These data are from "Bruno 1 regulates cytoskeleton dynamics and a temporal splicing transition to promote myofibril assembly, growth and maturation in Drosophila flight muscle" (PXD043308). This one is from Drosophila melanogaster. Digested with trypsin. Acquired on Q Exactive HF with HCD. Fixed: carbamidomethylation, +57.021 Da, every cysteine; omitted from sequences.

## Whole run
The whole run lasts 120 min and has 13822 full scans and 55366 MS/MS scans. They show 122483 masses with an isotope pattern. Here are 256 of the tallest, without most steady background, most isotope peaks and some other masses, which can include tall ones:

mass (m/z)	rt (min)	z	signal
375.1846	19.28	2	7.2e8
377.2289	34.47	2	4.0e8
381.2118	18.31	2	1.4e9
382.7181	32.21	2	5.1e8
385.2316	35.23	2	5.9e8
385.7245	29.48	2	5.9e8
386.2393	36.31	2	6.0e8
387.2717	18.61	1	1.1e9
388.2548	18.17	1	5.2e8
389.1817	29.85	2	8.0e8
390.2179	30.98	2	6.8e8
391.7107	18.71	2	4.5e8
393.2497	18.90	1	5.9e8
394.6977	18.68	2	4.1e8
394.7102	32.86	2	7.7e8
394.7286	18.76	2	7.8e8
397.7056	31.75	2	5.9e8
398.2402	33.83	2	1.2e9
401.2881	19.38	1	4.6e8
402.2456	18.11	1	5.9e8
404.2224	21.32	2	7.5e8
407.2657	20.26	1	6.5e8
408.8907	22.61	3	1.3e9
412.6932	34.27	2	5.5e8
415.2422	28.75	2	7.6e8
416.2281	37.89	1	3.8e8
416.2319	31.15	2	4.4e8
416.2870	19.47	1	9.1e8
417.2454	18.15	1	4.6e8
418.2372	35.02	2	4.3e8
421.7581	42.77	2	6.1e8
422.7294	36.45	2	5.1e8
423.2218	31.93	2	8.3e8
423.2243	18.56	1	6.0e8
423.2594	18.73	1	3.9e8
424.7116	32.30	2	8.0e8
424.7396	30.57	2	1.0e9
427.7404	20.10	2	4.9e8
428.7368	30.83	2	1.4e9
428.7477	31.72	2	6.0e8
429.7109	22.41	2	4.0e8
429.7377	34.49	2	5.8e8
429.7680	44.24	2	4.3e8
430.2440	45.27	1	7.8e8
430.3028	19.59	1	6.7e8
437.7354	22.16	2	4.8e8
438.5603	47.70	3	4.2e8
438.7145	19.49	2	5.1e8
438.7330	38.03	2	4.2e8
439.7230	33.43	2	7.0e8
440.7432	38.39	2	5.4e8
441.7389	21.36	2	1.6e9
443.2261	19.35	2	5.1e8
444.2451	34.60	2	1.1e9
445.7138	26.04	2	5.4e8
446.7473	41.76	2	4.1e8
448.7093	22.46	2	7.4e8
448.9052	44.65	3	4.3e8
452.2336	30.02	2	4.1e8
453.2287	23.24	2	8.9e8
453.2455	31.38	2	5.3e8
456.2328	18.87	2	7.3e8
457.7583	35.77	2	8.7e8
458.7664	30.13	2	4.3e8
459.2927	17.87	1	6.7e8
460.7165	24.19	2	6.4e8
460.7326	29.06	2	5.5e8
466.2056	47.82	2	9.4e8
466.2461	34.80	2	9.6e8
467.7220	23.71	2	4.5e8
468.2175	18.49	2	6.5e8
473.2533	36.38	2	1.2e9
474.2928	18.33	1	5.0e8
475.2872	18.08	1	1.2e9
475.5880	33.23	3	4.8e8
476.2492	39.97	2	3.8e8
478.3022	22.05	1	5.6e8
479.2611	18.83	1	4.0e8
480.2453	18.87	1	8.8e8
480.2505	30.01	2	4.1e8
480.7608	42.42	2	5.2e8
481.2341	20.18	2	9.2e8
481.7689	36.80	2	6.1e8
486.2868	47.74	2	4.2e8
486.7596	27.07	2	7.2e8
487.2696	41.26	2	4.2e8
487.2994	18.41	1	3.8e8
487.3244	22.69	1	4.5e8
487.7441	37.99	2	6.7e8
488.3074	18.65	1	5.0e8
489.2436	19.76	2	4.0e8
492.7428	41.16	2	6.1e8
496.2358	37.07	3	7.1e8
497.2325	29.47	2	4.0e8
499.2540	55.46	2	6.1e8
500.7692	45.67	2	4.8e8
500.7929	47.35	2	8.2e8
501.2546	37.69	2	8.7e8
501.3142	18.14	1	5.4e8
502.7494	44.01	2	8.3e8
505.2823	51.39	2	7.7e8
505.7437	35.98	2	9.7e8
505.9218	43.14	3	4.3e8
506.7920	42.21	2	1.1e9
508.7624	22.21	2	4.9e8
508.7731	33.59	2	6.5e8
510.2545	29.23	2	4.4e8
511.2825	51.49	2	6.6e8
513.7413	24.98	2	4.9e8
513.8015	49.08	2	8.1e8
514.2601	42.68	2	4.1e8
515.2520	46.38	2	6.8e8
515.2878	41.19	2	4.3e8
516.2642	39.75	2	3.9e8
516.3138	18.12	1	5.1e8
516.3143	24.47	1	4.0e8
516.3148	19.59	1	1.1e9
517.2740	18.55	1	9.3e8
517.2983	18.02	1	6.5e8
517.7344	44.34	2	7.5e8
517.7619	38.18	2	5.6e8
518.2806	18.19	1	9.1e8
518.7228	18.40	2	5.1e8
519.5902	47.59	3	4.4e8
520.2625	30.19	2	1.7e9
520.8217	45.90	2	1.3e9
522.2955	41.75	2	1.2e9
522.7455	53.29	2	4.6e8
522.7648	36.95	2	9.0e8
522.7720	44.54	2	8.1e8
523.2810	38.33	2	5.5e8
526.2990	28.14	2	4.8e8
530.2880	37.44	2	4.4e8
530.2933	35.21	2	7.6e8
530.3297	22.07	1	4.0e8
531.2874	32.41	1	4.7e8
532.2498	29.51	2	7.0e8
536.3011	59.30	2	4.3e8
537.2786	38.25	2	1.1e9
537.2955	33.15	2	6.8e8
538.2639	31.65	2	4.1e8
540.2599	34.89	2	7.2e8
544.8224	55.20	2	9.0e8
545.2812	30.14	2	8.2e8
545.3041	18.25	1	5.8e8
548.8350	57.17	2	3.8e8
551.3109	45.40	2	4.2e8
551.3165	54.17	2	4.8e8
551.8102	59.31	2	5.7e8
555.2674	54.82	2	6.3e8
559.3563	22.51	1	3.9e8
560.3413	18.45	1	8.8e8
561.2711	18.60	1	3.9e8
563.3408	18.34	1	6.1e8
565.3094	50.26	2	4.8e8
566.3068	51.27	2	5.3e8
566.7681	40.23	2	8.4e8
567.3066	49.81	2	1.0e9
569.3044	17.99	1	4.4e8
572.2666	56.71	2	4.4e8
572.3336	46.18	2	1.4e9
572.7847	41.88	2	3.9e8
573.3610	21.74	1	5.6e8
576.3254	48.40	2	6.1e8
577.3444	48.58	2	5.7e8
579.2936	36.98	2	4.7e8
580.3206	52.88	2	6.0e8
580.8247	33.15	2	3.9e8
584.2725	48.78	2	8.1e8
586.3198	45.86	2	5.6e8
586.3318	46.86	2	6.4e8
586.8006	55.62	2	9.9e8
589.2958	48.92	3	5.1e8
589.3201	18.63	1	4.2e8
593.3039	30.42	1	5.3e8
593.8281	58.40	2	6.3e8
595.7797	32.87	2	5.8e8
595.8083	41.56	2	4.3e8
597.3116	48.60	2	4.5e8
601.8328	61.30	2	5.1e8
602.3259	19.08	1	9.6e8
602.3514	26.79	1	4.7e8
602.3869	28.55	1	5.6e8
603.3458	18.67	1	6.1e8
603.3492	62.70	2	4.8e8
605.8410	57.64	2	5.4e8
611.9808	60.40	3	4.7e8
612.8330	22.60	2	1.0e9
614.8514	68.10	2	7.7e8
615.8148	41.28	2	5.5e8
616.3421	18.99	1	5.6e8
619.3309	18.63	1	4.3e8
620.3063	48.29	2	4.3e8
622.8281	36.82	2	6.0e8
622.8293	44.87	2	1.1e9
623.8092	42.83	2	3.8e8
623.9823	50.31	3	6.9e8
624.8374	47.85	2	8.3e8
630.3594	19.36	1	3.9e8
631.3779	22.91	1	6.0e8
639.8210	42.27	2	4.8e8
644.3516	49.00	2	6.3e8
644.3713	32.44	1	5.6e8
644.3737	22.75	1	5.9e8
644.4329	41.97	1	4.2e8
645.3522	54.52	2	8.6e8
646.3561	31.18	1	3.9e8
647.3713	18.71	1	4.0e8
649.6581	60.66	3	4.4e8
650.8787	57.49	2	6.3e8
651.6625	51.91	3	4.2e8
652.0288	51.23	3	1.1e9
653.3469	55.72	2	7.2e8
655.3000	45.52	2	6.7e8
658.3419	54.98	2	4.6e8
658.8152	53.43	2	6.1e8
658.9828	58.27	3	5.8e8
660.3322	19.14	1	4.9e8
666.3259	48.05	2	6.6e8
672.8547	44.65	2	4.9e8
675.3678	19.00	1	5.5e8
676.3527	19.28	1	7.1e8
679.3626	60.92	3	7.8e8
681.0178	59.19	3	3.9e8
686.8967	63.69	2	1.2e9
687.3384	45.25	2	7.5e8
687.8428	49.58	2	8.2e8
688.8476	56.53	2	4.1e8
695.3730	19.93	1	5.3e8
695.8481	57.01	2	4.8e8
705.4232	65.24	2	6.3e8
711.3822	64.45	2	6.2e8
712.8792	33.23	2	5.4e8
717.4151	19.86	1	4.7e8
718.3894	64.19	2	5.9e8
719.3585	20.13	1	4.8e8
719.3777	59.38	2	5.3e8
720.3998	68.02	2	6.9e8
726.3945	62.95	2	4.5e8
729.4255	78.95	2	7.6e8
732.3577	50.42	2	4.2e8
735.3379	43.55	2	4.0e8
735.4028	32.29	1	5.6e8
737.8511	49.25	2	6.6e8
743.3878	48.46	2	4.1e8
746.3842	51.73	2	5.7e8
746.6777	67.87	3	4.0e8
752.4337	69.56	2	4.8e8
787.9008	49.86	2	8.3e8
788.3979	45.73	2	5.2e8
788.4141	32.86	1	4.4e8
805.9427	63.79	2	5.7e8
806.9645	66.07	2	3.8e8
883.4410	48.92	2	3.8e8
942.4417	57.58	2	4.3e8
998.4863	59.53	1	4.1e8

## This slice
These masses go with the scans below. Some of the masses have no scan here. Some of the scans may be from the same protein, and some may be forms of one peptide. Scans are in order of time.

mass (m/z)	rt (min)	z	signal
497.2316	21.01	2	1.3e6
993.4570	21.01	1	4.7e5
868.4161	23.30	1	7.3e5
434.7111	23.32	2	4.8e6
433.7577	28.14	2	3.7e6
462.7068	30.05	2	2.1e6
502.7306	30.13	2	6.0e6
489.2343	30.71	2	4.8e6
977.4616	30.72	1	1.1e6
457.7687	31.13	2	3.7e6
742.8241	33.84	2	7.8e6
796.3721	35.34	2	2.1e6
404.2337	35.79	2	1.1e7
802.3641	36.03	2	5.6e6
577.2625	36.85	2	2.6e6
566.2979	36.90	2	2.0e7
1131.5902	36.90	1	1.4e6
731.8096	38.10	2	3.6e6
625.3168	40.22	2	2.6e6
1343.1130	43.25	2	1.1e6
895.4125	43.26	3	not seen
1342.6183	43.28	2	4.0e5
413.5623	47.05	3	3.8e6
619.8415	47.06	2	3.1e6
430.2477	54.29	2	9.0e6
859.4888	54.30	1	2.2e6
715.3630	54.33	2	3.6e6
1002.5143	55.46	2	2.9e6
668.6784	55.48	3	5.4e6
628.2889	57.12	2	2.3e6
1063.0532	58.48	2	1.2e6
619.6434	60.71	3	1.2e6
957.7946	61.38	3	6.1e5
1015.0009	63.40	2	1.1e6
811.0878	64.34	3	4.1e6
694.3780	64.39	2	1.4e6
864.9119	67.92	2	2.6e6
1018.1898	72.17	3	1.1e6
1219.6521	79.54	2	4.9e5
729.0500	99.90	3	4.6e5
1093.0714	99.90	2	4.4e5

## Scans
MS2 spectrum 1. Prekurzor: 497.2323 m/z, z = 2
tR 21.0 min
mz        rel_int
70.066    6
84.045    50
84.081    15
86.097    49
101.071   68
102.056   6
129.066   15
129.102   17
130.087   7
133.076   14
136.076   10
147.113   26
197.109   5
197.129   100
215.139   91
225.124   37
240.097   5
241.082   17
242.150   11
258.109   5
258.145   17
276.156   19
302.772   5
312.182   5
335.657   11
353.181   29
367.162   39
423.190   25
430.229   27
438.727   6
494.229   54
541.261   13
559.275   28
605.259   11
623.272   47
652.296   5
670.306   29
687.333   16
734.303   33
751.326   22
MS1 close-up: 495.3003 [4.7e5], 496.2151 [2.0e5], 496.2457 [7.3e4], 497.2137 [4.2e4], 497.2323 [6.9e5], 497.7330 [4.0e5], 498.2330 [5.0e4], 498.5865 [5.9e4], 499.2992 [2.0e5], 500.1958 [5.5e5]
Call: ELQEAM[Oxidation]EK
Estimated probability: 0.99
Other contenders: nothing close
Fragment matches: 147.113 [y1], 276.156 [y2], 423.190 [y3], 494.229 [y4], 623.272 [y5], 751.326 [y6], 129.102 [y1-H2O], 130.087 [y1-NH3], 258.145 [y2-H2O], 430.229 [y4-CH4SO], 559.275 [y5-CH4SO], 605.259 [y5-H2O], 687.333 [y6-CH4SO], 734.303 [y6-NH3], 367.162 [y6-H2O++], 225.124 [b2-H2O], 353.181 [b3-H2O], 102.056 [a1], 215.139 [a2], 240.097 [internal-QE-H2O], 242.150 [internal-LQ], 258.109 [internal-QE], 84.045 [imm(E-H2O)], 84.081 [imm(K-NH3)], 86.097 [imm(L/I)], 101.071 [imm(Q)]

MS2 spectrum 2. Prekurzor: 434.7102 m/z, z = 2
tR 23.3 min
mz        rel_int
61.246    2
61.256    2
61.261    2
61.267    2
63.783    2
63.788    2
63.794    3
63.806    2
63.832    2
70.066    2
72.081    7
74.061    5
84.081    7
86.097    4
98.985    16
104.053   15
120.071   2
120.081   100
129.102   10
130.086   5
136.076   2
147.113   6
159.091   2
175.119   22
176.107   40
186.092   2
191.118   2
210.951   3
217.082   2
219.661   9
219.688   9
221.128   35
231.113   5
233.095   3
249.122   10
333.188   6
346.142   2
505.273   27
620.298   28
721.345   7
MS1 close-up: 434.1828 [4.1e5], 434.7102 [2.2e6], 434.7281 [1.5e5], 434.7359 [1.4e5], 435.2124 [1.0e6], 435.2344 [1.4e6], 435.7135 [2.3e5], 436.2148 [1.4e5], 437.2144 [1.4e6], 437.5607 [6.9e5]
Call: FTDATSAR
Estimated probability: 0.99
Other contenders: nothing close
Fragment matches: 175.119 [y1], 333.188 [y3], 505.273 [y5], 620.298 [y6], 721.345 [y7], 249.122 [b2], 231.113 [b2-H2O], 346.142 [b3-H2O], 221.128 [a2], 217.082 [internal-TD], 74.061 [imm(T)], 120.081 [imm(F)]

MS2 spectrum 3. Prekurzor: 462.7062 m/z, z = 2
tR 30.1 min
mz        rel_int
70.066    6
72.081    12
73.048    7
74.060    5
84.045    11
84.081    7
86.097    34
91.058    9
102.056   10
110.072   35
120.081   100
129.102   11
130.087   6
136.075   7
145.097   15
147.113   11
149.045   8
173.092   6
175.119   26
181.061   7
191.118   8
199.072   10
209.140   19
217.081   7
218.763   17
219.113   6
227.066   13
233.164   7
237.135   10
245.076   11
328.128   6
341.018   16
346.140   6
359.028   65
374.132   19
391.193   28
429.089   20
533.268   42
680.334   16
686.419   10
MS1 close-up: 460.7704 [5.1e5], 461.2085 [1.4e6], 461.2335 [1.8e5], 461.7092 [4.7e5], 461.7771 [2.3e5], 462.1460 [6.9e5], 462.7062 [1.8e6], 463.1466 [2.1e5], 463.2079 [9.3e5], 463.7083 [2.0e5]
Call: EDFAASER
Estimated probability: 0.99
Other contenders: nothing close
Fragment matches: 175.119 [y1], 391.193 [y3], 533.268 [y5], 680.334 [y6], 245.076 [b2], 227.066 [b2-H2O], 374.132 [b3-H2O], 102.056 [a1], 217.081 [a2], 191.118 [internal-FA-CO], 219.113 [internal-FA], 84.045 [imm(E-H2O)], 120.081 [imm(F)]

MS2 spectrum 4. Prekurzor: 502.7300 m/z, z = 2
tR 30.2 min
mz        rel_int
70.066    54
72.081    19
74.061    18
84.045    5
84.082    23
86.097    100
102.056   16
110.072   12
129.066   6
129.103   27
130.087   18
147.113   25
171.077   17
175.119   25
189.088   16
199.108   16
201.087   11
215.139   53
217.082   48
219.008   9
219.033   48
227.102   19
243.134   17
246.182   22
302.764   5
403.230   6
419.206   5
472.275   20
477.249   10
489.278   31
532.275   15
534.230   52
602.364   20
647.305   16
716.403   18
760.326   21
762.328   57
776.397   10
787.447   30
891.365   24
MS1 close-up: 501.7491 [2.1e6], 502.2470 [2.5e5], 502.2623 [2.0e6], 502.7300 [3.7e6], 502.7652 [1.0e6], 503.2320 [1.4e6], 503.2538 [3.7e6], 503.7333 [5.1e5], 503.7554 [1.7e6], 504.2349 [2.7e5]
Call: LEDDEVER
Estimated probability: 0.99
Other contenders: nothing close
Fragment matches: 175.119 [y1], 403.230 [y3], 532.275 [y4], 647.305 [y5], 762.328 [y6], 891.365 [y7], 243.134 [b2], 215.139 [a2], 72.081 [imm(V)], 84.045 [imm(E-H2O)], 86.097 [imm(L/I)], 102.056 [imm(E)]
Further peaks fit a co-eluting peptide: RFDDPEVK, 2+, precursor 503.25. Ions: 147.113 [y1], 246.182 [y2], 419.206 [b3], 472.275 [y4], 534.230 [b4], 760.326 [b6]

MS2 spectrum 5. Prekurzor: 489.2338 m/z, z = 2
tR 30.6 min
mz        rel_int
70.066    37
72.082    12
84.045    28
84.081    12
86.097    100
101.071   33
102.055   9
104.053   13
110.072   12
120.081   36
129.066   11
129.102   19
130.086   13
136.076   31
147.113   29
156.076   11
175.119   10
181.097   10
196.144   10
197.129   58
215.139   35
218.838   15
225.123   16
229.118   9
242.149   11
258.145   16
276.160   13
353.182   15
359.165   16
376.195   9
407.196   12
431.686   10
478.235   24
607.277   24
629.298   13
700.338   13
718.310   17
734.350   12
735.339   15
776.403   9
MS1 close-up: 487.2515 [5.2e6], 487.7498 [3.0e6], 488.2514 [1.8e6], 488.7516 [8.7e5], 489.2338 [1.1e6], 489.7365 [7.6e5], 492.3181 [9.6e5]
Against scan 1, the neutral mass is about 16.00 Da lighter. Shared peaks include that scan's y1 and y2. Shifted by that mass: scan 1's y3 to 407.196, y4 to 478.235, y5 to 607.277, y6 to 735.339.
Call: ELQEAMEK
Estimated probability: 0.99
Other contenders: nothing close
Fragment matches: 147.113 [y1], 276.160 [y2], 407.196 [y3], 478.235 [y4], 607.277 [y5], 735.339 [y6], 129.102 [y1-H2O], 130.086 [y1-NH3], 258.145 [y2-H2O], 718.310 [y6-NH3], 359.165 [y6-H2O++], 225.123 [b2-H2O], 353.182 [b3-H2O], 102.055 [a1], 215.139 [a2], 242.149 [internal-LQ], 84.045 [imm(E-H2O)], 84.081 [imm(K-NH3)], 86.097 [imm(L/I)], 101.071 [imm(Q)], 104.053 [imm(M)]

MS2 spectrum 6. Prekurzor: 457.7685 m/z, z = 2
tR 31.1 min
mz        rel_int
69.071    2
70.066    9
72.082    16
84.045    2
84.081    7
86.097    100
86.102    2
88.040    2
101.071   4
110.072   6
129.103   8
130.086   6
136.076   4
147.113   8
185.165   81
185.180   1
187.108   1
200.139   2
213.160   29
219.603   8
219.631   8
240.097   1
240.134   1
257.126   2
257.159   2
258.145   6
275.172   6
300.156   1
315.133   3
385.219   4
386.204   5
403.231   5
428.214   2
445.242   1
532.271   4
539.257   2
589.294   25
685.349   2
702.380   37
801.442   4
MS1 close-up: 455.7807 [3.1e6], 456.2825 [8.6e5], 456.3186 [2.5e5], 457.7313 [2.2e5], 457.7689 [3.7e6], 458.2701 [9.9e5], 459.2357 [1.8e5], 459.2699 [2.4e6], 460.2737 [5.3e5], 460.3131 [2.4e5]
Call: IVLGEQQK
Estimated probability: 0.99
Other contenders: nothing close
Fragment matches: 147.113 [y1], 275.172 [y2], 403.231 [y3], 532.271 [y4], 589.294 [y5], 702.380 [y6], 801.442 [y7], 213.160 [b2], 129.103 [y1-H2O], 130.086 [y1-NH3], 257.159 [y2-H2O], 258.145 [y2-NH3], 385.219 [y3-H2O], 386.204 [y3-NH3], 685.349 [y6-NH3], 185.165 [a2], 257.126 [internal-QQ], 300.156 [internal-LGE], 315.133 [internal-GEQ], 428.214 [internal-LGEQ], 72.082 [imm(V)], 84.045 [imm(E-H2O)], 84.081 [imm(K-NH3)], 86.097 [imm(L/I)], 101.071 [imm(Q)]

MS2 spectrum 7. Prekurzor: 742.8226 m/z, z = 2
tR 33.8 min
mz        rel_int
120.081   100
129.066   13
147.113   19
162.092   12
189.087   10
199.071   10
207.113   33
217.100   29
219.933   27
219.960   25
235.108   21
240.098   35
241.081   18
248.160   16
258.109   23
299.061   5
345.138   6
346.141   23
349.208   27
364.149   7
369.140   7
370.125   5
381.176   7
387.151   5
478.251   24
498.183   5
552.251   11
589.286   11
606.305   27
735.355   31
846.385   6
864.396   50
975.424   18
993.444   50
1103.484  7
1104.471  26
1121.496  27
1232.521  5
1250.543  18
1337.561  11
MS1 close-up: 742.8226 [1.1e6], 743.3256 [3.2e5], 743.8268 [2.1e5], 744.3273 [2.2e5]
Call: FSEQEEEQETTK
Estimated probability: 0.99
Other contenders: nothing close
Fragment matches: 147.113 [y1], 248.160 [y2], 349.208 [y3], 478.251 [y4], 606.305 [y5], 735.355 [y6], 864.396 [y7], 993.444 [y8], 1121.496 [y9], 1250.543 [y10], 1337.561 [y11], 235.108 [b2], 364.149 [b3], 589.286 [y5-NH3], 846.385 [y7-H2O], 975.424 [y8-H2O], 1103.484 [y9-H2O], 1104.471 [y9-NH3], 552.251 [y9-H2O++], 1232.521 [y10-H2O], 217.100 [b2-H2O], 346.141 [b3-H2O], 207.113 [a2], 240.098 [internal-EQ-H2O], 258.109 [internal-EQ], 345.138 [internal-SEQ], 369.140 [internal-EQE-H2O], 387.151 [internal-EQE], 120.081 [imm(F)]

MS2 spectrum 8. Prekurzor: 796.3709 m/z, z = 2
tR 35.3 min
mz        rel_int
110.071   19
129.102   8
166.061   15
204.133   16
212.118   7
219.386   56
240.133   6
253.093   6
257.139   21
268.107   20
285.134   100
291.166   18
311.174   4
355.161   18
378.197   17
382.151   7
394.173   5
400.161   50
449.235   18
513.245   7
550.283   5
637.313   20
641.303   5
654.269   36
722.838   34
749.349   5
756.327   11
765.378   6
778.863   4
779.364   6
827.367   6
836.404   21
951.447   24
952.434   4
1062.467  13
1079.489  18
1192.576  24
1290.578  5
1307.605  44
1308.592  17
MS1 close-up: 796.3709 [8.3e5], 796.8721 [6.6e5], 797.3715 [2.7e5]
Call: FHDLQDAQSTASSGK
Estimated probability: 0.99
Other contenders: nothing close
Fragment matches: 204.133 [y2], 291.166 [y3], 378.197 [y4], 449.235 [y5], 550.283 [y6], 637.313 [y7], 765.378 [y8], 836.404 [y9], 1079.489 [y11], 1192.576 [y12], 1307.605 [y13], 722.838 [y14++], 285.134 [b2], 400.161 [b3], 513.245 [b4], 641.303 [b5], 756.327 [b6], 827.367 [b7], 129.102 [y1-H2O], 1062.467 [y11-NH3], 1290.578 [y13-NH3], 382.151 [b3-H2O], 257.139 [a2], 253.093 [internal-HD], 110.071 [imm(H)]

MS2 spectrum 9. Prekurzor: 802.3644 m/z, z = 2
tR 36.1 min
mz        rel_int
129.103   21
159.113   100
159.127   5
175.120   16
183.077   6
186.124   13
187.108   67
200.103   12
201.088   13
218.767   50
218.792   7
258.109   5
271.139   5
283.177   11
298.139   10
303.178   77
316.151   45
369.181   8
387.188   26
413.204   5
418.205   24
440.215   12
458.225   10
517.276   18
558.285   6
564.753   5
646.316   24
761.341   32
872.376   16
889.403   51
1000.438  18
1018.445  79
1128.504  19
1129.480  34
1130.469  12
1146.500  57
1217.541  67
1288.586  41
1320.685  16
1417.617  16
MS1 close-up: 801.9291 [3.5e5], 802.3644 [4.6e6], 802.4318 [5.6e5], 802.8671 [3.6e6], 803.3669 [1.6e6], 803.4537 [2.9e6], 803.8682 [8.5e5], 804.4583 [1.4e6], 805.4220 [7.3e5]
Call: SVEAAQEQDEVDGAR
Estimated probability: 0.99
Other contenders: nothing close
Fragment matches: 175.120 [y1], 303.178 [y3], 418.205 [y4], 517.276 [y5], 646.316 [y6], 761.341 [y7], 889.403 [y8], 1018.445 [y9], 1146.500 [y10], 1217.541 [y11], 1288.586 [y12], 1417.617 [y13], 187.108 [b2], 316.151 [b3], 387.188 [b4], 458.225 [b5], 872.376 [y8-NH3], 1000.438 [y9-H2O], 1128.504 [y10-H2O], 1129.480 [y10-NH3], 564.753 [y10-H2O++], 298.139 [b3-H2O], 369.181 [b4-H2O], 440.215 [b5-H2O], 159.113 [a2], 183.077 [internal-EA-H2O], 200.103 [internal-AQ], 201.088 [internal-EA], 258.109 [internal-QE], 271.139 [internal-AAQ]

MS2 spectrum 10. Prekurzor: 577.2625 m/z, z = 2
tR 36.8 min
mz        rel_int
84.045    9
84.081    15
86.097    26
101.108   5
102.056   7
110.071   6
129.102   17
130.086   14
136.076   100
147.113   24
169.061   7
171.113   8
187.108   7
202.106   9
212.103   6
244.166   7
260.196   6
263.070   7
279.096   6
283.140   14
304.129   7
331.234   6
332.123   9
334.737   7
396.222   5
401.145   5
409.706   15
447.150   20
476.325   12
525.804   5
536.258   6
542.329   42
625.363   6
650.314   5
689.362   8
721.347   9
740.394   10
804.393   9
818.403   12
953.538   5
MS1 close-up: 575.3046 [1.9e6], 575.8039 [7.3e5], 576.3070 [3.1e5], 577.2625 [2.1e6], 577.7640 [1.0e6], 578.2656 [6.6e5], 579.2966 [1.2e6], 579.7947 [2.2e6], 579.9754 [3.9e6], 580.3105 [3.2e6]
Call: EGYDM[Oxidation]PNALK
Estimated probability: 0.99
Other contenders: nothing close
Fragment matches: 147.113 [y1], 260.196 [y2], 331.234 [y3], 542.329 [y5], 689.362 [y6], 804.393 [y7], 129.102 [y1-H2O], 130.086 [y1-NH3], 625.363 [y6-CH4SO], 740.394 [y7-CH4SO], 169.061 [b2-H2O], 332.123 [b3-H2O], 447.150 [b4-H2O], 102.056 [a1], 212.103 [internal-PN], 263.070 [internal-DM[Oxidation]], 279.096 [internal-YD], 283.140 [internal-PNA], 396.222 [internal-PNAL], 84.045 [imm(E-H2O)], 84.081 [imm(K-NH3)], 86.097 [imm(L/I)], 101.108 [imm(K)], 136.076 [imm(Y)]

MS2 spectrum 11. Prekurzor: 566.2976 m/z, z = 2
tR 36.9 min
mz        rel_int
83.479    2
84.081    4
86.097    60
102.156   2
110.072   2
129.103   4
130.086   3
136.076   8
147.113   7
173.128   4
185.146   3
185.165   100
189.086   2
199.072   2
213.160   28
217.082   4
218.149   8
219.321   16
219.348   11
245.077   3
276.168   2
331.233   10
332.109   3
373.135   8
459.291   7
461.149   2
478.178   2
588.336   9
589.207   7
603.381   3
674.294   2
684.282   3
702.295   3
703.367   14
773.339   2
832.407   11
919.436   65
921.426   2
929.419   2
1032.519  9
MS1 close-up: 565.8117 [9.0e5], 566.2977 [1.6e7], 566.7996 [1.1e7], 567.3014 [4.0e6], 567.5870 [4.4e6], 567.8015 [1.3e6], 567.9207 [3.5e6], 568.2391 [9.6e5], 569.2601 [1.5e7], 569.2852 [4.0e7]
Call: VLSEDEQLAK
Estimated probability: 0.99
Other contenders: nothing close
Fragment matches: 147.113 [y1], 218.149 [y2], 331.233 [y3], 459.291 [y4], 588.336 [y5], 703.367 [y6], 832.407 [y7], 919.436 [y8], 1032.519 [y9], 213.160 [b2], 129.103 [y1-H2O], 130.086 [y1-NH3], 185.165 [a2], 189.086 [internal-SE-CO], 199.072 [internal-SE-H2O], 217.082 [internal-SE], 245.077 [internal-ED], 332.109 [internal-SED], 373.135 [internal-DEQ], 461.149 [internal-SEDE], 84.081 [imm(K-NH3)], 86.097 [imm(L/I)]

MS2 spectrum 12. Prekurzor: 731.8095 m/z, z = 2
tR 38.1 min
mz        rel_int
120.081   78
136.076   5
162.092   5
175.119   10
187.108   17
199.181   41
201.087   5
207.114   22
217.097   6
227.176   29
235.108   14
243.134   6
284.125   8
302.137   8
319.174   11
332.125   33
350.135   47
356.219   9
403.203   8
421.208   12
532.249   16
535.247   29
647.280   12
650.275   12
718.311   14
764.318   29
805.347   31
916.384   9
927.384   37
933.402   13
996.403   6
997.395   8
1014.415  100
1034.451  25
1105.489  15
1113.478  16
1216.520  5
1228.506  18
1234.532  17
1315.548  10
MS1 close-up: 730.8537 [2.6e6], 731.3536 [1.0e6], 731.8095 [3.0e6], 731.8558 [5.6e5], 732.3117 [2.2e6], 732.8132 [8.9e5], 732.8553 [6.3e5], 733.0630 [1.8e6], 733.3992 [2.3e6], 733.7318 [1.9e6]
Call: FSDVSYNDSEGSR
Estimated probability: 0.99
Other contenders: nothing close
Fragment matches: 175.119 [y1], 319.174 [y3], 535.247 [y5], 650.275 [y6], 764.318 [y7], 927.384 [y8], 1014.415 [y9], 1113.478 [y10], 1228.506 [y11], 1315.548 [y12], 235.108 [b2], 350.135 [b3], 996.403 [y9-H2O], 217.097 [b2-H2O], 332.125 [b3-H2O], 997.395 [b9-H2O], 207.114 [a2], 187.108 [internal-VS], 284.125 [internal-SDV-H2O], 302.137 [internal-SDV], 120.081 [imm(F)], 136.076 [imm(Y)]
Further peaks fit a co-eluting peptide: LLEATQSADENNR, 2+, precursor 730.85. Ions: 227.176 [b2], 356.219 [b3], 403.203 [y3], 532.249 [y4], 647.280 [y5], 718.311 [y6], 805.347 [y7], 933.402 [y8], 1034.451 [y9], 1105.489 [y10], 1234.532 [y11]

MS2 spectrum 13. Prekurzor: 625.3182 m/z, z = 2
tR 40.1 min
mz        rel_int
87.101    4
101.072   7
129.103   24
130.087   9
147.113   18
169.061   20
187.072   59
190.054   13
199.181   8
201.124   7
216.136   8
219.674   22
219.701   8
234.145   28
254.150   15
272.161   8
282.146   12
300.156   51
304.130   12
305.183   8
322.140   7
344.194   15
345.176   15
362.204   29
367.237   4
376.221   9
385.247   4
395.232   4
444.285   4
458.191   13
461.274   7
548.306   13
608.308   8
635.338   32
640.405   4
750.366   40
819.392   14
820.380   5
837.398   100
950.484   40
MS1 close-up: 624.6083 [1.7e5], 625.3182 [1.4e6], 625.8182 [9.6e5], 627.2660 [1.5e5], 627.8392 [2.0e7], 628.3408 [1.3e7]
Call: EGLLSDSSVQSK
Estimated probability: 0.99
Other contenders: nothing close
Fragment matches: 147.113 [y1], 234.145 [y2], 362.204 [y3], 461.274 [y4], 548.306 [y5], 635.338 [y6], 750.366 [y7], 837.398 [y8], 950.484 [y9], 187.072 [b2], 300.156 [b3], 129.103 [y1-H2O], 130.087 [y1-NH3], 216.136 [y2-H2O], 344.194 [y3-H2O], 345.176 [y3-NH3], 819.392 [y8-H2O], 169.061 [b2-H2O], 282.146 [b3-H2O], 395.232 [b4-H2O], 272.161 [a3], 201.124 [internal-LS], 101.072 [imm(Q)]

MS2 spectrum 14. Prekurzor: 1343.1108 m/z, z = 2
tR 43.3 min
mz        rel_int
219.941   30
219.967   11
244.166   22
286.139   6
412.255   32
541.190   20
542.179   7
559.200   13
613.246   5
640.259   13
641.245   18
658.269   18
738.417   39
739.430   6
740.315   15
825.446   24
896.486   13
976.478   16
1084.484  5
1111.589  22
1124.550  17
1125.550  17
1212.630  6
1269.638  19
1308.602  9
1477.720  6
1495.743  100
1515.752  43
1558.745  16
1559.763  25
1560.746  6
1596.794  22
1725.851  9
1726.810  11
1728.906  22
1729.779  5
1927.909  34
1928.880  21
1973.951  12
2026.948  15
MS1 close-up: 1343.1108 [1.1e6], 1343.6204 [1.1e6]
Call: ENEGEVVSDETPEGTGGTASPTQPAPK picked at isotope +1
Estimated probability: 0.99
Other contenders: nothing close
Fragment matches: 244.166 [y2], 412.255 [y4], 738.417 [y7], 825.446 [y8], 896.486 [y9], 1111.589 [y12], 1212.630 [y13], 1269.638 [y14], 1495.743 [y16], 1596.794 [y17], 1725.851 [y18], 1927.909 [y20], 2026.948 [y21], 559.200 [b5], 658.269 [b6], 1477.720 [y16-H2O], 541.190 [b5-H2O], 542.179 [b5-NH3], 640.259 [b6-H2O], 641.245 [b6-NH3], 740.315 [b7-NH3], 286.139 [internal-GEV]

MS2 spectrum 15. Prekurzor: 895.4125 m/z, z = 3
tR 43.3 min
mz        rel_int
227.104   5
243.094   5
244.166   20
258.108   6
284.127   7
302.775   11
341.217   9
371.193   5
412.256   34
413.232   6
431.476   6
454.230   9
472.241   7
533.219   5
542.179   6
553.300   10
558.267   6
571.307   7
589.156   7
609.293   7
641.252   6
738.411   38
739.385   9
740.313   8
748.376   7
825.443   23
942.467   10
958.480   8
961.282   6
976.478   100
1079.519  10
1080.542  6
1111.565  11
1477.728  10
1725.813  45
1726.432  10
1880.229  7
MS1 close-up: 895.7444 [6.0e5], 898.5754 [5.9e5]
Call: ENEGEVVSDETPEGTGGTASPTQPAPK
Estimated probability: 0.90
Other contenders: nothing close
Fragment matches: 244.166 [y2], 412.256 [y4], 738.411 [y7], 825.443 [y8], 413.232 [y8++], 1111.565 [y12], 748.376 [y16++], 1725.813 [y18], 1477.728 [y16-H2O], 542.179 [b5-NH3], 641.252 [b6-NH3], 740.313 [b7-NH3], 227.104 [internal-PE]

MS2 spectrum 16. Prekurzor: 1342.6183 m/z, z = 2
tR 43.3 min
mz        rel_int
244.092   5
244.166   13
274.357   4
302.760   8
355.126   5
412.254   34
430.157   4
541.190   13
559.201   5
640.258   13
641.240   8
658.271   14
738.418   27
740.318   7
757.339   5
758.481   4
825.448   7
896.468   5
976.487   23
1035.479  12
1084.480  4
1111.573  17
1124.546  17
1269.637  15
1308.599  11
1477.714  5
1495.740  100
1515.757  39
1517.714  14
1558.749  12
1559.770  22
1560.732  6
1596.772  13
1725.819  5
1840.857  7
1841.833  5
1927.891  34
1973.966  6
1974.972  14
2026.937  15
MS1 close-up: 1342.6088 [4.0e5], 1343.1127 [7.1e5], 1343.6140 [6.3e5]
Same neutral mass as scan 15, in a different charge state and at about the same time. Recurring here: scan 15's y2, y4, y7, y8, y12 and y18.
Call: ENEGEVVSDETPEGTGGTASPTQPAPK
Estimated probability: 0.99
Other contenders: nothing close
Fragment matches: 244.166 [y2], 412.254 [y4], 738.418 [y7], 825.448 [y8], 896.468 [y9], 1111.573 [y12], 1269.637 [y14], 1495.740 [y16], 1596.772 [y17], 1725.819 [y18], 1840.857 [y19], 1927.891 [y20], 2026.937 [y21], 244.092 [b2], 430.157 [b4], 559.201 [b5], 658.271 [b6], 757.339 [b7], 1477.714 [y16-H2O], 355.126 [b3-H2O], 541.190 [b5-H2O], 640.258 [b6-H2O], 641.240 [b6-NH3], 740.318 [b7-NH3]

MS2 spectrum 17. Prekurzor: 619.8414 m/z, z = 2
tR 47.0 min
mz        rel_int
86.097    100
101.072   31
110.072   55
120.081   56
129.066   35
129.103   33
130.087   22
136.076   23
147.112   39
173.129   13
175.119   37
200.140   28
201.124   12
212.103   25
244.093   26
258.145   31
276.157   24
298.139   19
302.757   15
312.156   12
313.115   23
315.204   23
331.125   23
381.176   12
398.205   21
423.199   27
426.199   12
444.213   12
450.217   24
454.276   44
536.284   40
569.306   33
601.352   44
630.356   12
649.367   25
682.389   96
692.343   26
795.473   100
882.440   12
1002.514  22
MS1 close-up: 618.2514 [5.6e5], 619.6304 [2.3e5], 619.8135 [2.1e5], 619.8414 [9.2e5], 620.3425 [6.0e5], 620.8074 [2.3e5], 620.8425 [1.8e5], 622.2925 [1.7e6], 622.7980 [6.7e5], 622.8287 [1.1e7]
Call: GADSLILDGHIK
Estimated probability: 0.99
Other contenders: nothing close
Fragment matches: 147.112 [y1], 454.276 [y4], 569.306 [y5], 682.389 [y6], 795.473 [y7], 129.066 [b2], 244.093 [b3], 331.125 [b4], 444.213 [b5], 129.103 [y1-H2O], 130.087 [y1-NH3], 313.115 [b4-H2O], 426.199 [b5-H2O], 101.072 [a2], 173.129 [internal-SL-CO], 201.124 [internal-SL], 423.199 [internal-LDGH], 86.097 [imm(L/I)], 110.072 [imm(H)]

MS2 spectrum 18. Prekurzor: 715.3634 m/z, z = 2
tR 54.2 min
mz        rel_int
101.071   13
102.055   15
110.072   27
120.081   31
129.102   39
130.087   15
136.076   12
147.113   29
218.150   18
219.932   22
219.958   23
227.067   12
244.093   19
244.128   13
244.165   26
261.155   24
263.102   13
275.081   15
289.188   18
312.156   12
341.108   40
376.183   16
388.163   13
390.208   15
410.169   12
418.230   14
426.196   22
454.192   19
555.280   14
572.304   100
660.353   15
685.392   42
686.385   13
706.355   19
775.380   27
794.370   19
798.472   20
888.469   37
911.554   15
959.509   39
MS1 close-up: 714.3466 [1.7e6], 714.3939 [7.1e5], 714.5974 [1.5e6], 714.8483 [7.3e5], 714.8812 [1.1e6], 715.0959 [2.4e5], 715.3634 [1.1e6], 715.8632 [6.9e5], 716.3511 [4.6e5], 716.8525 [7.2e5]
Call: QDNLAIDEIEAAK
Estimated probability: 0.99
Other contenders: nothing close
Fragment matches: 147.113 [y1], 218.150 [y2], 289.188 [y3], 418.230 [y4], 660.353 [y6], 775.380 [y7], 888.469 [y8], 959.509 [y9], 244.093 [b2], 129.102 [y1-H2O], 130.087 [y1-NH3], 227.067 [b2-NH3], 341.108 [b3-NH3], 454.192 [b4-NH3], 101.071 [a1], 706.355 [precursor-H2O++], 102.055 [imm(E)]
Further peaks fit a co-eluting peptide: SGVNCLILPVDNK, 2+, precursor 714.88. Ions: 244.128 [b3], 261.155 [y2], 376.183 [y3], 572.304 [y5], 685.392 [y6], 798.472 [y7], 911.554 [y8]

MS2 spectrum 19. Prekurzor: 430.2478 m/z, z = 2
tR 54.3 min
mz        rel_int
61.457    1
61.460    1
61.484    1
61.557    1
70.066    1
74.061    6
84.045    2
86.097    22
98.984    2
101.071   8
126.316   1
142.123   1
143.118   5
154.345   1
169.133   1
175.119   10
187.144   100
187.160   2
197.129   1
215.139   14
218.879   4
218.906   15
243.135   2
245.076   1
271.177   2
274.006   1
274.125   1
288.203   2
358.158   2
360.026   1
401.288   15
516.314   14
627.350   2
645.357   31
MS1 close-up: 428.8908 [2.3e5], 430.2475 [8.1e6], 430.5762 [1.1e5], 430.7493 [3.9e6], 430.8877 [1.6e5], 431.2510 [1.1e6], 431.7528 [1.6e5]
Call: TLEDLLR
Estimated probability: 0.99
Other contenders: nothing close
Fragment matches: 175.119 [y1], 288.203 [y2], 401.288 [y3], 516.314 [y4], 645.357 [y5], 215.139 [b2], 271.177 [y2-NH3], 627.350 [y5-H2O], 197.129 [b2-H2O], 74.061 [a1], 187.144 [a2], 243.135 [internal-LE], 245.076 [internal-ED], 358.158 [internal-LED], 84.045 [imm(E-H2O)], 86.097 [imm(L/I)]

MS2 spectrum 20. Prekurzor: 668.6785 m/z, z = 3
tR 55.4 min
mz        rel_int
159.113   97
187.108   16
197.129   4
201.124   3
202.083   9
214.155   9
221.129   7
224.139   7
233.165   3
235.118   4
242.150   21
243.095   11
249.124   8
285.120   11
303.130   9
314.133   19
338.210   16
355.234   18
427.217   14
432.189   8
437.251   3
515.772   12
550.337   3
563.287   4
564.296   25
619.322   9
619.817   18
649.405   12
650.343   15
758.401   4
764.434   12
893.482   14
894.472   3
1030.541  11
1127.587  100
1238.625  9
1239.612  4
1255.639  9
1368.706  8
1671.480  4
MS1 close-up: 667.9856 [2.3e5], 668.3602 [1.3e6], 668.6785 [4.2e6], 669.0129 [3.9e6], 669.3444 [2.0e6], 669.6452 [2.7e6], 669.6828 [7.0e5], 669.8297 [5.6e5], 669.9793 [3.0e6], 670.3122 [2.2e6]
Call: SVSNTFLQPHEDVIVYR
Estimated probability: 0.99
Other contenders: nothing close
Fragment matches: 437.251 [y3], 550.337 [y4], 649.405 [y5], 764.434 [y6], 893.482 [y7], 1030.541 [y8], 515.772 [y8++], 1127.587 [y9], 564.296 [y9++], 1255.639 [y10], 758.401 [y12++], 187.108 [b2], 1238.625 [y10-NH3], 619.322 [y10-H2O++], 619.817 [y10-NH3++], 159.113 [a2], 202.083 [internal-SN], 214.155 [internal-LQ-CO], 221.129 [internal-TF-CO], 235.118 [internal-PH], 242.150 [internal-LQ], 249.124 [internal-TF], 285.120 [internal-SNT-H2O], 303.130 [internal-SNT]

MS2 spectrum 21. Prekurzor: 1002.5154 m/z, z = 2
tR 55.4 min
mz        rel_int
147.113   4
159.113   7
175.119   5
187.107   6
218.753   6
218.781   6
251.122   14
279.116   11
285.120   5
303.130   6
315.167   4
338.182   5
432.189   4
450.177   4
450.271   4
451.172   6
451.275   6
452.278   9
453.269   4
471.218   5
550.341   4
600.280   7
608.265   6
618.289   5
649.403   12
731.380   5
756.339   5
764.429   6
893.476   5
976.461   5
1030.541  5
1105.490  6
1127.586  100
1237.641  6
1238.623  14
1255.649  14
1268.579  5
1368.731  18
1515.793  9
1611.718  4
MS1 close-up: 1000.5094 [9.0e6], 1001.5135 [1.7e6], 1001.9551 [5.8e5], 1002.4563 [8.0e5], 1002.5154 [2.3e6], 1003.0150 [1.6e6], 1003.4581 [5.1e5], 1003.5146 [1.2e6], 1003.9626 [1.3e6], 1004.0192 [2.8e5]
The same neutral mass as scan 20, in a different charge state and at about the same time. Recurring here: that scan's b2, y4, y5, y6, y7, y8, y9 and y10.
Call: SVSNTFLQPHEDVIVYR
Estimated probability: 0.99
Other contenders: nothing close
Fragment matches: 175.119 [y1], 338.182 [y2], 550.341 [y4], 649.403 [y5], 764.429 [y6], 893.476 [y7], 1030.541 [y8], 1127.586 [y9], 1255.649 [y10], 1368.731 [y11], 1515.793 [y12], 187.107 [b2], 1237.641 [y10-H2O], 1238.623 [y10-NH3], 471.218 [b5-H2O], 618.289 [b6-H2O], 731.380 [b7-H2O], 159.113 [a2], 285.120 [internal-SNT-H2O], 303.130 [internal-SNT]

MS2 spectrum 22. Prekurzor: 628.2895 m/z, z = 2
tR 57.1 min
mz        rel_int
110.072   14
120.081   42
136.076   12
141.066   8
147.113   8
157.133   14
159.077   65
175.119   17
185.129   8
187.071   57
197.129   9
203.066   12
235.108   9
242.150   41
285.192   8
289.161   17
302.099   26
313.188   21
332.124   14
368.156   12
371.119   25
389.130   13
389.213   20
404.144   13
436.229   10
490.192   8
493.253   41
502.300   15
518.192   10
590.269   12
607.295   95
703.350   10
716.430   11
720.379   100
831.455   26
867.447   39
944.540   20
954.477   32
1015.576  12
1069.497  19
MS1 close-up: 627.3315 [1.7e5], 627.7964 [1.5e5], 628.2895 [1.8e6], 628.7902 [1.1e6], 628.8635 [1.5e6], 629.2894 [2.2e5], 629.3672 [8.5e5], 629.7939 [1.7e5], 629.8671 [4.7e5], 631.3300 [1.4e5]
Call: DADSFINGFGGR
Estimated probability: 0.99
Other contenders: nothing close
Fragment matches: 175.119 [y1], 289.161 [y3], 436.229 [y4], 493.253 [y5], 607.295 [y6], 720.379 [y7], 867.447 [y8], 954.477 [y9], 1069.497 [y10], 187.071 [b2], 302.099 [b3], 389.130 [b4], 590.269 [y6-NH3], 703.350 [y7-NH3], 371.119 [b4-H2O], 518.192 [b5-H2O], 159.077 [a2], 203.066 [internal-DS], 235.108 [internal-SF], 120.081 [imm(F)]

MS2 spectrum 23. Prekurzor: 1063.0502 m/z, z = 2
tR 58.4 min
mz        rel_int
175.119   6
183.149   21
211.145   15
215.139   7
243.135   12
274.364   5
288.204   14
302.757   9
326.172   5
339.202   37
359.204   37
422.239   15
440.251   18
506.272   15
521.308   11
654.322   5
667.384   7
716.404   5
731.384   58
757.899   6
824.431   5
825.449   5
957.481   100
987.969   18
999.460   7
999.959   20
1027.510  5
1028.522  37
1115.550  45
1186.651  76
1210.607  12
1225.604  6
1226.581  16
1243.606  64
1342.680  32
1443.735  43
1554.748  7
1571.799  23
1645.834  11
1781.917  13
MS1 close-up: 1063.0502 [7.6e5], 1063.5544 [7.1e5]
Call: ELTPIQTVQSAPEPQFPSR
Estimated probability: 0.99
Other contenders: nothing close
Fragment matches: 175.119 [y1], 359.204 [y3], 506.272 [y4], 731.384 [y6], 957.481 [y8], 1028.522 [y9], 1115.550 [y10], 1243.606 [y11], 1342.680 [y12], 1443.735 [y13], 1571.799 [y14], 1781.917 [y16], 243.135 [b2], 1225.604 [y11-H2O], 1226.581 [y11-NH3], 1554.748 [y14-NH3], 326.172 [b3-H2O], 215.139 [a2], 183.149 [internal-PI-CO], 211.145 [internal-PI], 339.202 [internal-PIQ], 440.251 [internal-TPIQ]

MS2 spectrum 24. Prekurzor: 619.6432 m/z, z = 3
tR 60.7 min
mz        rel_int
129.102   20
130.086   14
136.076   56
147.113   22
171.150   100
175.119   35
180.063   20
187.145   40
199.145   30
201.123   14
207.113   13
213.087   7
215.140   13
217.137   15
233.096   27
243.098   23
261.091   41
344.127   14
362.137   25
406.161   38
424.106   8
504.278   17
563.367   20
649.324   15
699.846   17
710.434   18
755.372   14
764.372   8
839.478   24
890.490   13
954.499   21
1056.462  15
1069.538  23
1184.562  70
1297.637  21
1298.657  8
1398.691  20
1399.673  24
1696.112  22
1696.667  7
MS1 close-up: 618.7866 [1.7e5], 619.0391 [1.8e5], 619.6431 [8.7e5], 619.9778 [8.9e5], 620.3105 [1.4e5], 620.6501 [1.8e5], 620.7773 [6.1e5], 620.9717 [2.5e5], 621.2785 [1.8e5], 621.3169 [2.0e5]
Call: VVMETIDDDEFFLRK
Estimated probability: 0.99
Other contenders: nothing close
Fragment matches: 147.113 [y1], 563.367 [y4], 710.434 [y5], 839.478 [y6], 954.499 [y7], 1069.538 [y8], 1184.562 [y9], 1297.637 [y10], 649.324 [y10++], 1398.691 [y11], 699.846 [y11++], 764.372 [y12++], 199.145 [b2], 129.102 [y1-H2O], 130.086 [y1-NH3], 755.372 [y12-H2O++], 171.150 [a2], 187.145 [internal-TI-CO], 215.140 [internal-TI], 233.096 [internal-ME-CO], 261.091 [internal-ME], 344.127 [internal-MET-H2O], 362.137 [internal-MET]

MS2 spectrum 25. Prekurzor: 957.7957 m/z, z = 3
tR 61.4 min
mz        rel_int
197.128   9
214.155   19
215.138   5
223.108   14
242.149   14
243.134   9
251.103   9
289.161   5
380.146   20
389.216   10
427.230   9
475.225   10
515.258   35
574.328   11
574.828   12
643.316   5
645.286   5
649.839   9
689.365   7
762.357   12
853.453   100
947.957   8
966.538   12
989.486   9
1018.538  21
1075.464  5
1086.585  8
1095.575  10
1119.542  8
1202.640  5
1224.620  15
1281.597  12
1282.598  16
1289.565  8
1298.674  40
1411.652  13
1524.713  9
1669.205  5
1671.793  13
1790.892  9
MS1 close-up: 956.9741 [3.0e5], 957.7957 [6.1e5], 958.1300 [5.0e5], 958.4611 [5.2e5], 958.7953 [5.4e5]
Call: TDYEIHTSQVDSSALEELPLQPENR
Estimated probability: 0.90
Other contenders: nothing close
Fragment matches: 289.161 [y2], 515.258 [y4], 643.316 [y5], 853.453 [y7], 427.230 [y7++], 966.538 [y8], 1095.575 [y9], 1224.620 [y10], 380.146 [b3], 1075.464 [b9], 1289.565 [b11], 645.286 [b11++], 214.155 [internal-LQ-CO], 215.138 [internal-EI-CO], 242.149 [internal-LQ], 243.134 [internal-EI]

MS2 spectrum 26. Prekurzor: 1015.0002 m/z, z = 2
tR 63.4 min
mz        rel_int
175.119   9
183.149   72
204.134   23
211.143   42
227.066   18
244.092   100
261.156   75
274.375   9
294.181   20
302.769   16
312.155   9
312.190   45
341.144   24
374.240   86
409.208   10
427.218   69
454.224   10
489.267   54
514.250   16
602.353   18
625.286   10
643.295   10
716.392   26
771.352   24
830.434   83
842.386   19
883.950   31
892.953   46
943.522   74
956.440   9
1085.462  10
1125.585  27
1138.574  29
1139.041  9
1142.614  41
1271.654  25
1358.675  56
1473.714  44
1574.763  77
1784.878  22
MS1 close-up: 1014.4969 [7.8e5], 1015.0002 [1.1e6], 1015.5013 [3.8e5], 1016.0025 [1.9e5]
Call: DQPLTDSEQALNNLDLGGK picked at isotope +1
Estimated probability: 0.99
Other contenders: nothing close
Fragment matches: 204.134 [y2], 261.156 [y3], 374.240 [y4], 489.267 [y5], 602.353 [y6], 716.392 [y7], 830.434 [y8], 943.522 [y9], 1142.614 [y11], 1271.654 [y12], 1358.675 [y13], 1473.714 [y14], 1574.763 [y15], 892.953 [y17++], 244.092 [b2], 341.144 [b3], 454.224 [b4], 1085.462 [b10], 1125.585 [y11-NH3], 883.950 [y17-H2O++], 227.066 [b2-NH3], 183.149 [internal-PL-CO], 211.143 [internal-PL], 294.181 [internal-PLT-H2O], 312.190 [internal-PLT], 427.218 [internal-PLTD], 514.250 [internal-PLTDS], 643.295 [internal-PLTDSE]

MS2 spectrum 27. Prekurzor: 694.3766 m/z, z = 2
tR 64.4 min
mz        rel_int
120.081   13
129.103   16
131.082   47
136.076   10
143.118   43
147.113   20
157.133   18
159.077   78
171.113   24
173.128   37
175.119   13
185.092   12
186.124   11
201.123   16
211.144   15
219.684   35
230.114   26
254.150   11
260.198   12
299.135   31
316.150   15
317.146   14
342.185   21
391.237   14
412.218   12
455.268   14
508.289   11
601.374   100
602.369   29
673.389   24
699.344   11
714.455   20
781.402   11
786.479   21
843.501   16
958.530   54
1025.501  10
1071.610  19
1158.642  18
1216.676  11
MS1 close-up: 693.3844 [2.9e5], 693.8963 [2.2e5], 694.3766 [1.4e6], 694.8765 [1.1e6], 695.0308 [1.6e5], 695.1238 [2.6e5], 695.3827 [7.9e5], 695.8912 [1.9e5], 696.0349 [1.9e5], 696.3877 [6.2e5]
Call: SAASLDEIPLMIK
Estimated probability: 0.99
Other contenders: nothing close
Fragment matches: 147.113 [y1], 260.198 [y2], 391.237 [y3], 601.374 [y5], 714.455 [y6], 843.501 [y7], 958.530 [y8], 1071.610 [y9], 1158.642 [y10], 159.077 [b2], 230.114 [b3], 317.146 [b4], 129.103 [y1-H2O], 299.135 [b4-H2O], 412.218 [b5-H2O], 131.082 [a2], 173.128 [internal-SL-CO], 201.123 [internal-SL], 211.144 [internal-IP], 316.150 [internal-SLD], 342.185 [internal-PLM], 455.268 [internal-IPLM]

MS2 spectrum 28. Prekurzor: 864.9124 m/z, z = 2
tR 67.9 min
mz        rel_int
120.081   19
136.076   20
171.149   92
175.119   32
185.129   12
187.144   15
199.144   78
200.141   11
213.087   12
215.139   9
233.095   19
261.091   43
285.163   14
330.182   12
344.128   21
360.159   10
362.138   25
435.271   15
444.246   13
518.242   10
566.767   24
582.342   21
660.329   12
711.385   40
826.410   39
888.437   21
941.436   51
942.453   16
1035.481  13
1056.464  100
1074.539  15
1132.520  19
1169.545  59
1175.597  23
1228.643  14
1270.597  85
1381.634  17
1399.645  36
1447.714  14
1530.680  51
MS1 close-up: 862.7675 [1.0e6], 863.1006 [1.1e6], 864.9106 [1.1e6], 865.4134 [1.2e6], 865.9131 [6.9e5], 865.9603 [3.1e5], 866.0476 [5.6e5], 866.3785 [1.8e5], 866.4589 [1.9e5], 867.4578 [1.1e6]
Relative to scan 24, this peptide measures about 128.10 Da lighter. Recurring here: that scan's b2. Shifted by that mass: that scan's y4 to 435.271 (y3 here), y5 to 582.342 (y4 here), y6 to 711.385 (y5 here), y7 to 826.410 (y6 here), y8 to 941.436 (y7 here).
Call: VVMETIDDDEFFLR
Estimated probability: 0.99
Other contenders: nothing close
Fragment matches: 175.119 [y1], 435.271 [y3], 582.342 [y4], 711.385 [y5], 826.410 [y6], 941.436 [y7], 1056.464 [y8], 1169.545 [y9], 1270.597 [y10], 1399.645 [y11], 1530.680 [y12], 199.144 [b2], 330.182 [b3], 1381.634 [y11-H2O], 171.149 [a2], 187.144 [internal-TI-CO], 215.139 [internal-TI], 233.095 [internal-ME-CO], 261.091 [internal-ME], 344.128 [internal-MET-H2O], 360.159 [internal-VME], 362.138 [internal-MET], 120.081 [imm(F)]

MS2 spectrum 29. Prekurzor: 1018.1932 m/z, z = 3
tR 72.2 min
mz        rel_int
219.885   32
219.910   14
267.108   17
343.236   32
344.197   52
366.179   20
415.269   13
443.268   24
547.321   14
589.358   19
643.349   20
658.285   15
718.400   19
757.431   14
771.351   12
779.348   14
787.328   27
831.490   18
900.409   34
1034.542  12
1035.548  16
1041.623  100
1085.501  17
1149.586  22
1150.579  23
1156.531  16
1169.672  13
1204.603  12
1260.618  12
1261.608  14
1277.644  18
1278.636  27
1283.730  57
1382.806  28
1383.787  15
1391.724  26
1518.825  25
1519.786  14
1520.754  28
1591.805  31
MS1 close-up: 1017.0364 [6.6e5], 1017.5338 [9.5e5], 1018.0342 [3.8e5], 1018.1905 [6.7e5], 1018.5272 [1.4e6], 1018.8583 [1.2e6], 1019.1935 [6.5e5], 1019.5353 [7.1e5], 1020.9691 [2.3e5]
Call: EHVYEEIGQAGSQELVNQPILELESLK
Estimated probability: 0.99
Other contenders: nothing close
Fragment matches: 589.358 [y5], 718.400 [y6], 831.490 [y7], 1041.623 [y9], 1169.672 [y10], 1283.730 [y11], 1382.806 [y12], 267.108 [b2], 366.179 [b3], 658.285 [b5], 787.328 [b6], 900.409 [b7], 1085.501 [b9], 1156.531 [b10], 779.348 [b14++]

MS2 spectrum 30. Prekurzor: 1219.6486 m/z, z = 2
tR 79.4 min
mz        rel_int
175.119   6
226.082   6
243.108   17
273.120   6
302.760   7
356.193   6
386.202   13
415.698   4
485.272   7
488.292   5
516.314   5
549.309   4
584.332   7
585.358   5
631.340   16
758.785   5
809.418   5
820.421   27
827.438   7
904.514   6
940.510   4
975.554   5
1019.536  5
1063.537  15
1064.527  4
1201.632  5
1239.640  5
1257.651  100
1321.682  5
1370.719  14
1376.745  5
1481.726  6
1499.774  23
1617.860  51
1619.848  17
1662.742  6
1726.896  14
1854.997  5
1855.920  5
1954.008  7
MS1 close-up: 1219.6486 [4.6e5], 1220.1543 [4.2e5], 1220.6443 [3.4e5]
Call: SGQLVVQNIELPPGFIDDIVER
Estimated probability: 0.99
Other contenders: nothing close
Fragment matches: 175.119 [y1], 516.314 [y4], 631.340 [y5], 1063.537 [y9], 1257.651 [y11], 1370.719 [y12], 1499.774 [y13], 1726.896 [y15], 1954.008 [y17], 273.120 [b3], 386.202 [b4], 485.272 [b5], 584.332 [b6], 1239.640 [y11-H2O], 809.418 [b8-NH3], 243.108 [internal-QN], 356.193 [internal-QNI]

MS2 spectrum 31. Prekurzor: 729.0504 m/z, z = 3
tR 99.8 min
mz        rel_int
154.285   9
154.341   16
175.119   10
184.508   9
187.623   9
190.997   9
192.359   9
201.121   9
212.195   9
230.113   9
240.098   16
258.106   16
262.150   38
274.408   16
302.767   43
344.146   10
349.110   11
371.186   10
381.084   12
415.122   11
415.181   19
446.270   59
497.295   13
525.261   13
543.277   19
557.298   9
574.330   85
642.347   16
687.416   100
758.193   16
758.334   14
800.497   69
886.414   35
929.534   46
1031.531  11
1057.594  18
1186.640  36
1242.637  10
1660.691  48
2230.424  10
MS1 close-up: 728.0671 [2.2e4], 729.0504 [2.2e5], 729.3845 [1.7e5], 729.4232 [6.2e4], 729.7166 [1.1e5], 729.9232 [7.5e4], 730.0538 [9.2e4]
Call: TAEQLVDEIEQELIQALSR
Estimated probability: 0.99
Other contenders: nothing close
Fragment matches: 175.119 [y1], 262.150 [y2], 446.270 [y4], 574.330 [y5], 687.416 [y6], 800.497 [y7], 929.534 [y8], 1057.594 [y9], 1186.640 [y10], 543.277 [b5], 642.347 [b6], 886.414 [b8], 557.298 [y5-NH3], 525.261 [b5-H2O], 201.121 [internal-LS], 230.113 [internal-EQ-CO], 240.098 [internal-EQ-H2O], 258.106 [internal-EQ], 344.146 [internal-VDE]

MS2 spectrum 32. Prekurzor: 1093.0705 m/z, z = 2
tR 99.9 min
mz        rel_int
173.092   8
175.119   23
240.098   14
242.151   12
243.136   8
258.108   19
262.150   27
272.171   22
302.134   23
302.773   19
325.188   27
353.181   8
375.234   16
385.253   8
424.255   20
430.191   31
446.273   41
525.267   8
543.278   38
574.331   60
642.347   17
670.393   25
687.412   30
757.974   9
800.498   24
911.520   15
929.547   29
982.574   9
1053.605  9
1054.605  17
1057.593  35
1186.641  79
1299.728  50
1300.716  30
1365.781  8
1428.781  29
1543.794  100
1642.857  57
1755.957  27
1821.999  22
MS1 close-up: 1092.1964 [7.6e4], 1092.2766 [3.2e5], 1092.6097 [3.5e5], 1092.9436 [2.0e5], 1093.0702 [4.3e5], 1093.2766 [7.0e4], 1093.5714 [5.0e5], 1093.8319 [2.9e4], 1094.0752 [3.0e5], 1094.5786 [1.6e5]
The same neutral mass as scan 31, at another charge and at about the same time. Shared peaks include that scan's y2, y4, y5, y6, y7, y8, y9 and y10.
Call: TAEQLVDEIEQELIQALSR
Estimated probability: 0.99
Other contenders: nothing close
Fragment matches: 175.119 [y1], 262.150 [y2], 375.234 [y3], 446.273 [y4], 574.331 [y5], 687.412 [y6], 800.498 [y7], 929.547 [y8], 1057.593 [y9], 1186.641 [y10], 1299.728 [y11], 1428.781 [y12], 1543.794 [y13], 1642.857 [y14], 1755.957 [y15], 173.092 [b2], 302.134 [b3], 430.191 [b4], 543.278 [b5], 642.347 [b6], 670.393 [y6-NH3], 911.520 [y8-H2O], 525.267 [b5-H2O], 240.098 [internal-EQ-H2O], 242.151 [internal-QL], 243.136 [internal-EI], 258.108 [internal-EQ]

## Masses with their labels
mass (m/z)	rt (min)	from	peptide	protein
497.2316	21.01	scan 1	ELQEAM[Oxidation]EK	Uncharacterized protein, isoform H (M9NFP8)
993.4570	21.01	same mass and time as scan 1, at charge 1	ELQEAM[Oxidation]EK	Uncharacterized protein, isoform H (M9NFP8)
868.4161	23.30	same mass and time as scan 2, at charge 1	FTDATSAR	Uncharacterized protein, isoform H (M9NFP8)
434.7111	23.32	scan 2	FTDATSAR	Uncharacterized protein, isoform H (M9NFP8)
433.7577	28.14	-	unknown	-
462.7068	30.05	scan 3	EDFAASER	a variant or close relative of Uncharacterized protein, isoform H (M9NFP8)
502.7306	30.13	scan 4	LEDDEVER	Uncharacterized protein, isoform H (M9NFP8)
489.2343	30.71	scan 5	ELQEAMEK	Uncharacterized protein, isoform H (M9NFP8)
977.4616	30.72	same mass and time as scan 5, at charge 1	ELQEAMEK	Uncharacterized protein, isoform H (M9NFP8)
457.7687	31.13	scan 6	IVLGEQQK	Uncharacterized protein, isoform H (M9NFP8)
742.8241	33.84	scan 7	FSEQEEEQETTK	Uncharacterized protein, isoform H (M9NFP8)
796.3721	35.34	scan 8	FHDLQDAQSTASSGK	Uncharacterized protein, isoform H (M9NFP8)
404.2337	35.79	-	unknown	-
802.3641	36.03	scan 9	SVEAAQEQDEVDGAR	Uncharacterized protein, isoform H (M9NFP8)
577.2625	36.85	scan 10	EGYDM[Oxidation]PNALK	Uncharacterized protein, isoform H (M9NFP8)
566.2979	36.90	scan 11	VLSEDEQLAK	Uncharacterized protein, isoform H (M9NFP8)
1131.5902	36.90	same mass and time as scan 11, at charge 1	VLSEDEQLAK	Uncharacterized protein, isoform H (M9NFP8)
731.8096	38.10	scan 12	FSDVSYNDSEGSR	Uncharacterized protein, isoform H (M9NFP8)
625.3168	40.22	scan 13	EGLLSDSSVQSK	Uncharacterized protein, isoform H (M9NFP8)
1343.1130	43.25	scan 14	ENEGEVVSDETPEGTGGTASPTQPAPK picked at isotope +1	Uncharacterized protein, isoform H (M9NFP8)
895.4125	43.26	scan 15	ENEGEVVSDETPEGTGGTASPTQPAPK	Uncharacterized protein, isoform H (M9NFP8)
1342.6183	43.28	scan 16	ENEGEVVSDETPEGTGGTASPTQPAPK	Uncharacterized protein, isoform H (M9NFP8)
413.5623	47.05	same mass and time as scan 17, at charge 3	GADSLILDGHIK	Uncharacterized protein, isoform H (M9NFP8)
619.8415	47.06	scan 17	GADSLILDGHIK	Uncharacterized protein, isoform H (M9NFP8)
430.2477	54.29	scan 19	TLEDLLR	Uncharacterized protein, isoform H (M9NFP8)
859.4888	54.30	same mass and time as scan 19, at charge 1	TLEDLLR	Uncharacterized protein, isoform H (M9NFP8)
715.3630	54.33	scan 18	QDNLAIDEIEAAK	Uncharacterized protein, isoform H (M9NFP8)
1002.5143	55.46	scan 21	SVSNTFLQPHEDVIVYR	Uncharacterized protein, isoform H (M9NFP8)
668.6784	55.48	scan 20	SVSNTFLQPHEDVIVYR	Uncharacterized protein, isoform H (M9NFP8)
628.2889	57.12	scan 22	DADSFINGFGGR	Uncharacterized protein, isoform H (M9NFP8)
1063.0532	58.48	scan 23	ELTPIQTVQSAPEPQFPSR	Uncharacterized protein, isoform H (M9NFP8)
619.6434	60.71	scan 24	VVMETIDDDEFFLRK	Uncharacterized protein, isoform H (M9NFP8)
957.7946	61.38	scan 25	TDYEIHTSQVDSSALEELPLQPENR	Uncharacterized protein, isoform H (M9NFP8)
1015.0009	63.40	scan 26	DQPLTDSEQALNNLDLGGK picked at isotope +1	Uncharacterized protein, isoform H (M9NFP8)
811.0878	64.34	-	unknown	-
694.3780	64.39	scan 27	SAASLDEIPLMIK	Uncharacterized protein, isoform H (M9NFP8)
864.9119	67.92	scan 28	VVMETIDDDEFFLR	Uncharacterized protein, isoform H (M9NFP8)
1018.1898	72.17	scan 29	EHVYEEIGQAGSQELVNQPILELESLK	Uncharacterized protein, isoform H (M9NFP8)
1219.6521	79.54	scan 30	SGQLVVQNIELPPGFIDDIVER	Uncharacterized protein, isoform H (M9NFP8)
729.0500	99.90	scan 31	TAEQLVDEIEQELIQALSR	Uncharacterized protein, isoform H (M9NFP8)
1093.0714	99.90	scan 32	TAEQLVDEIEQELIQALSR	Uncharacterized protein, isoform H (M9NFP8)

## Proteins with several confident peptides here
- Scans 1, 2, 3, 4, 5, 6, 7, 8, 9, 10, 11, 12, 13, 14, 15, 16, 17, 18, 19, 20, 21, 22, 23, 24, 25, 26, 27, 28, 29, 30, 31 and 32: 27 peptides of Uncharacterized protein, isoform H (CG17926, M9NFP8) or of its close relatives.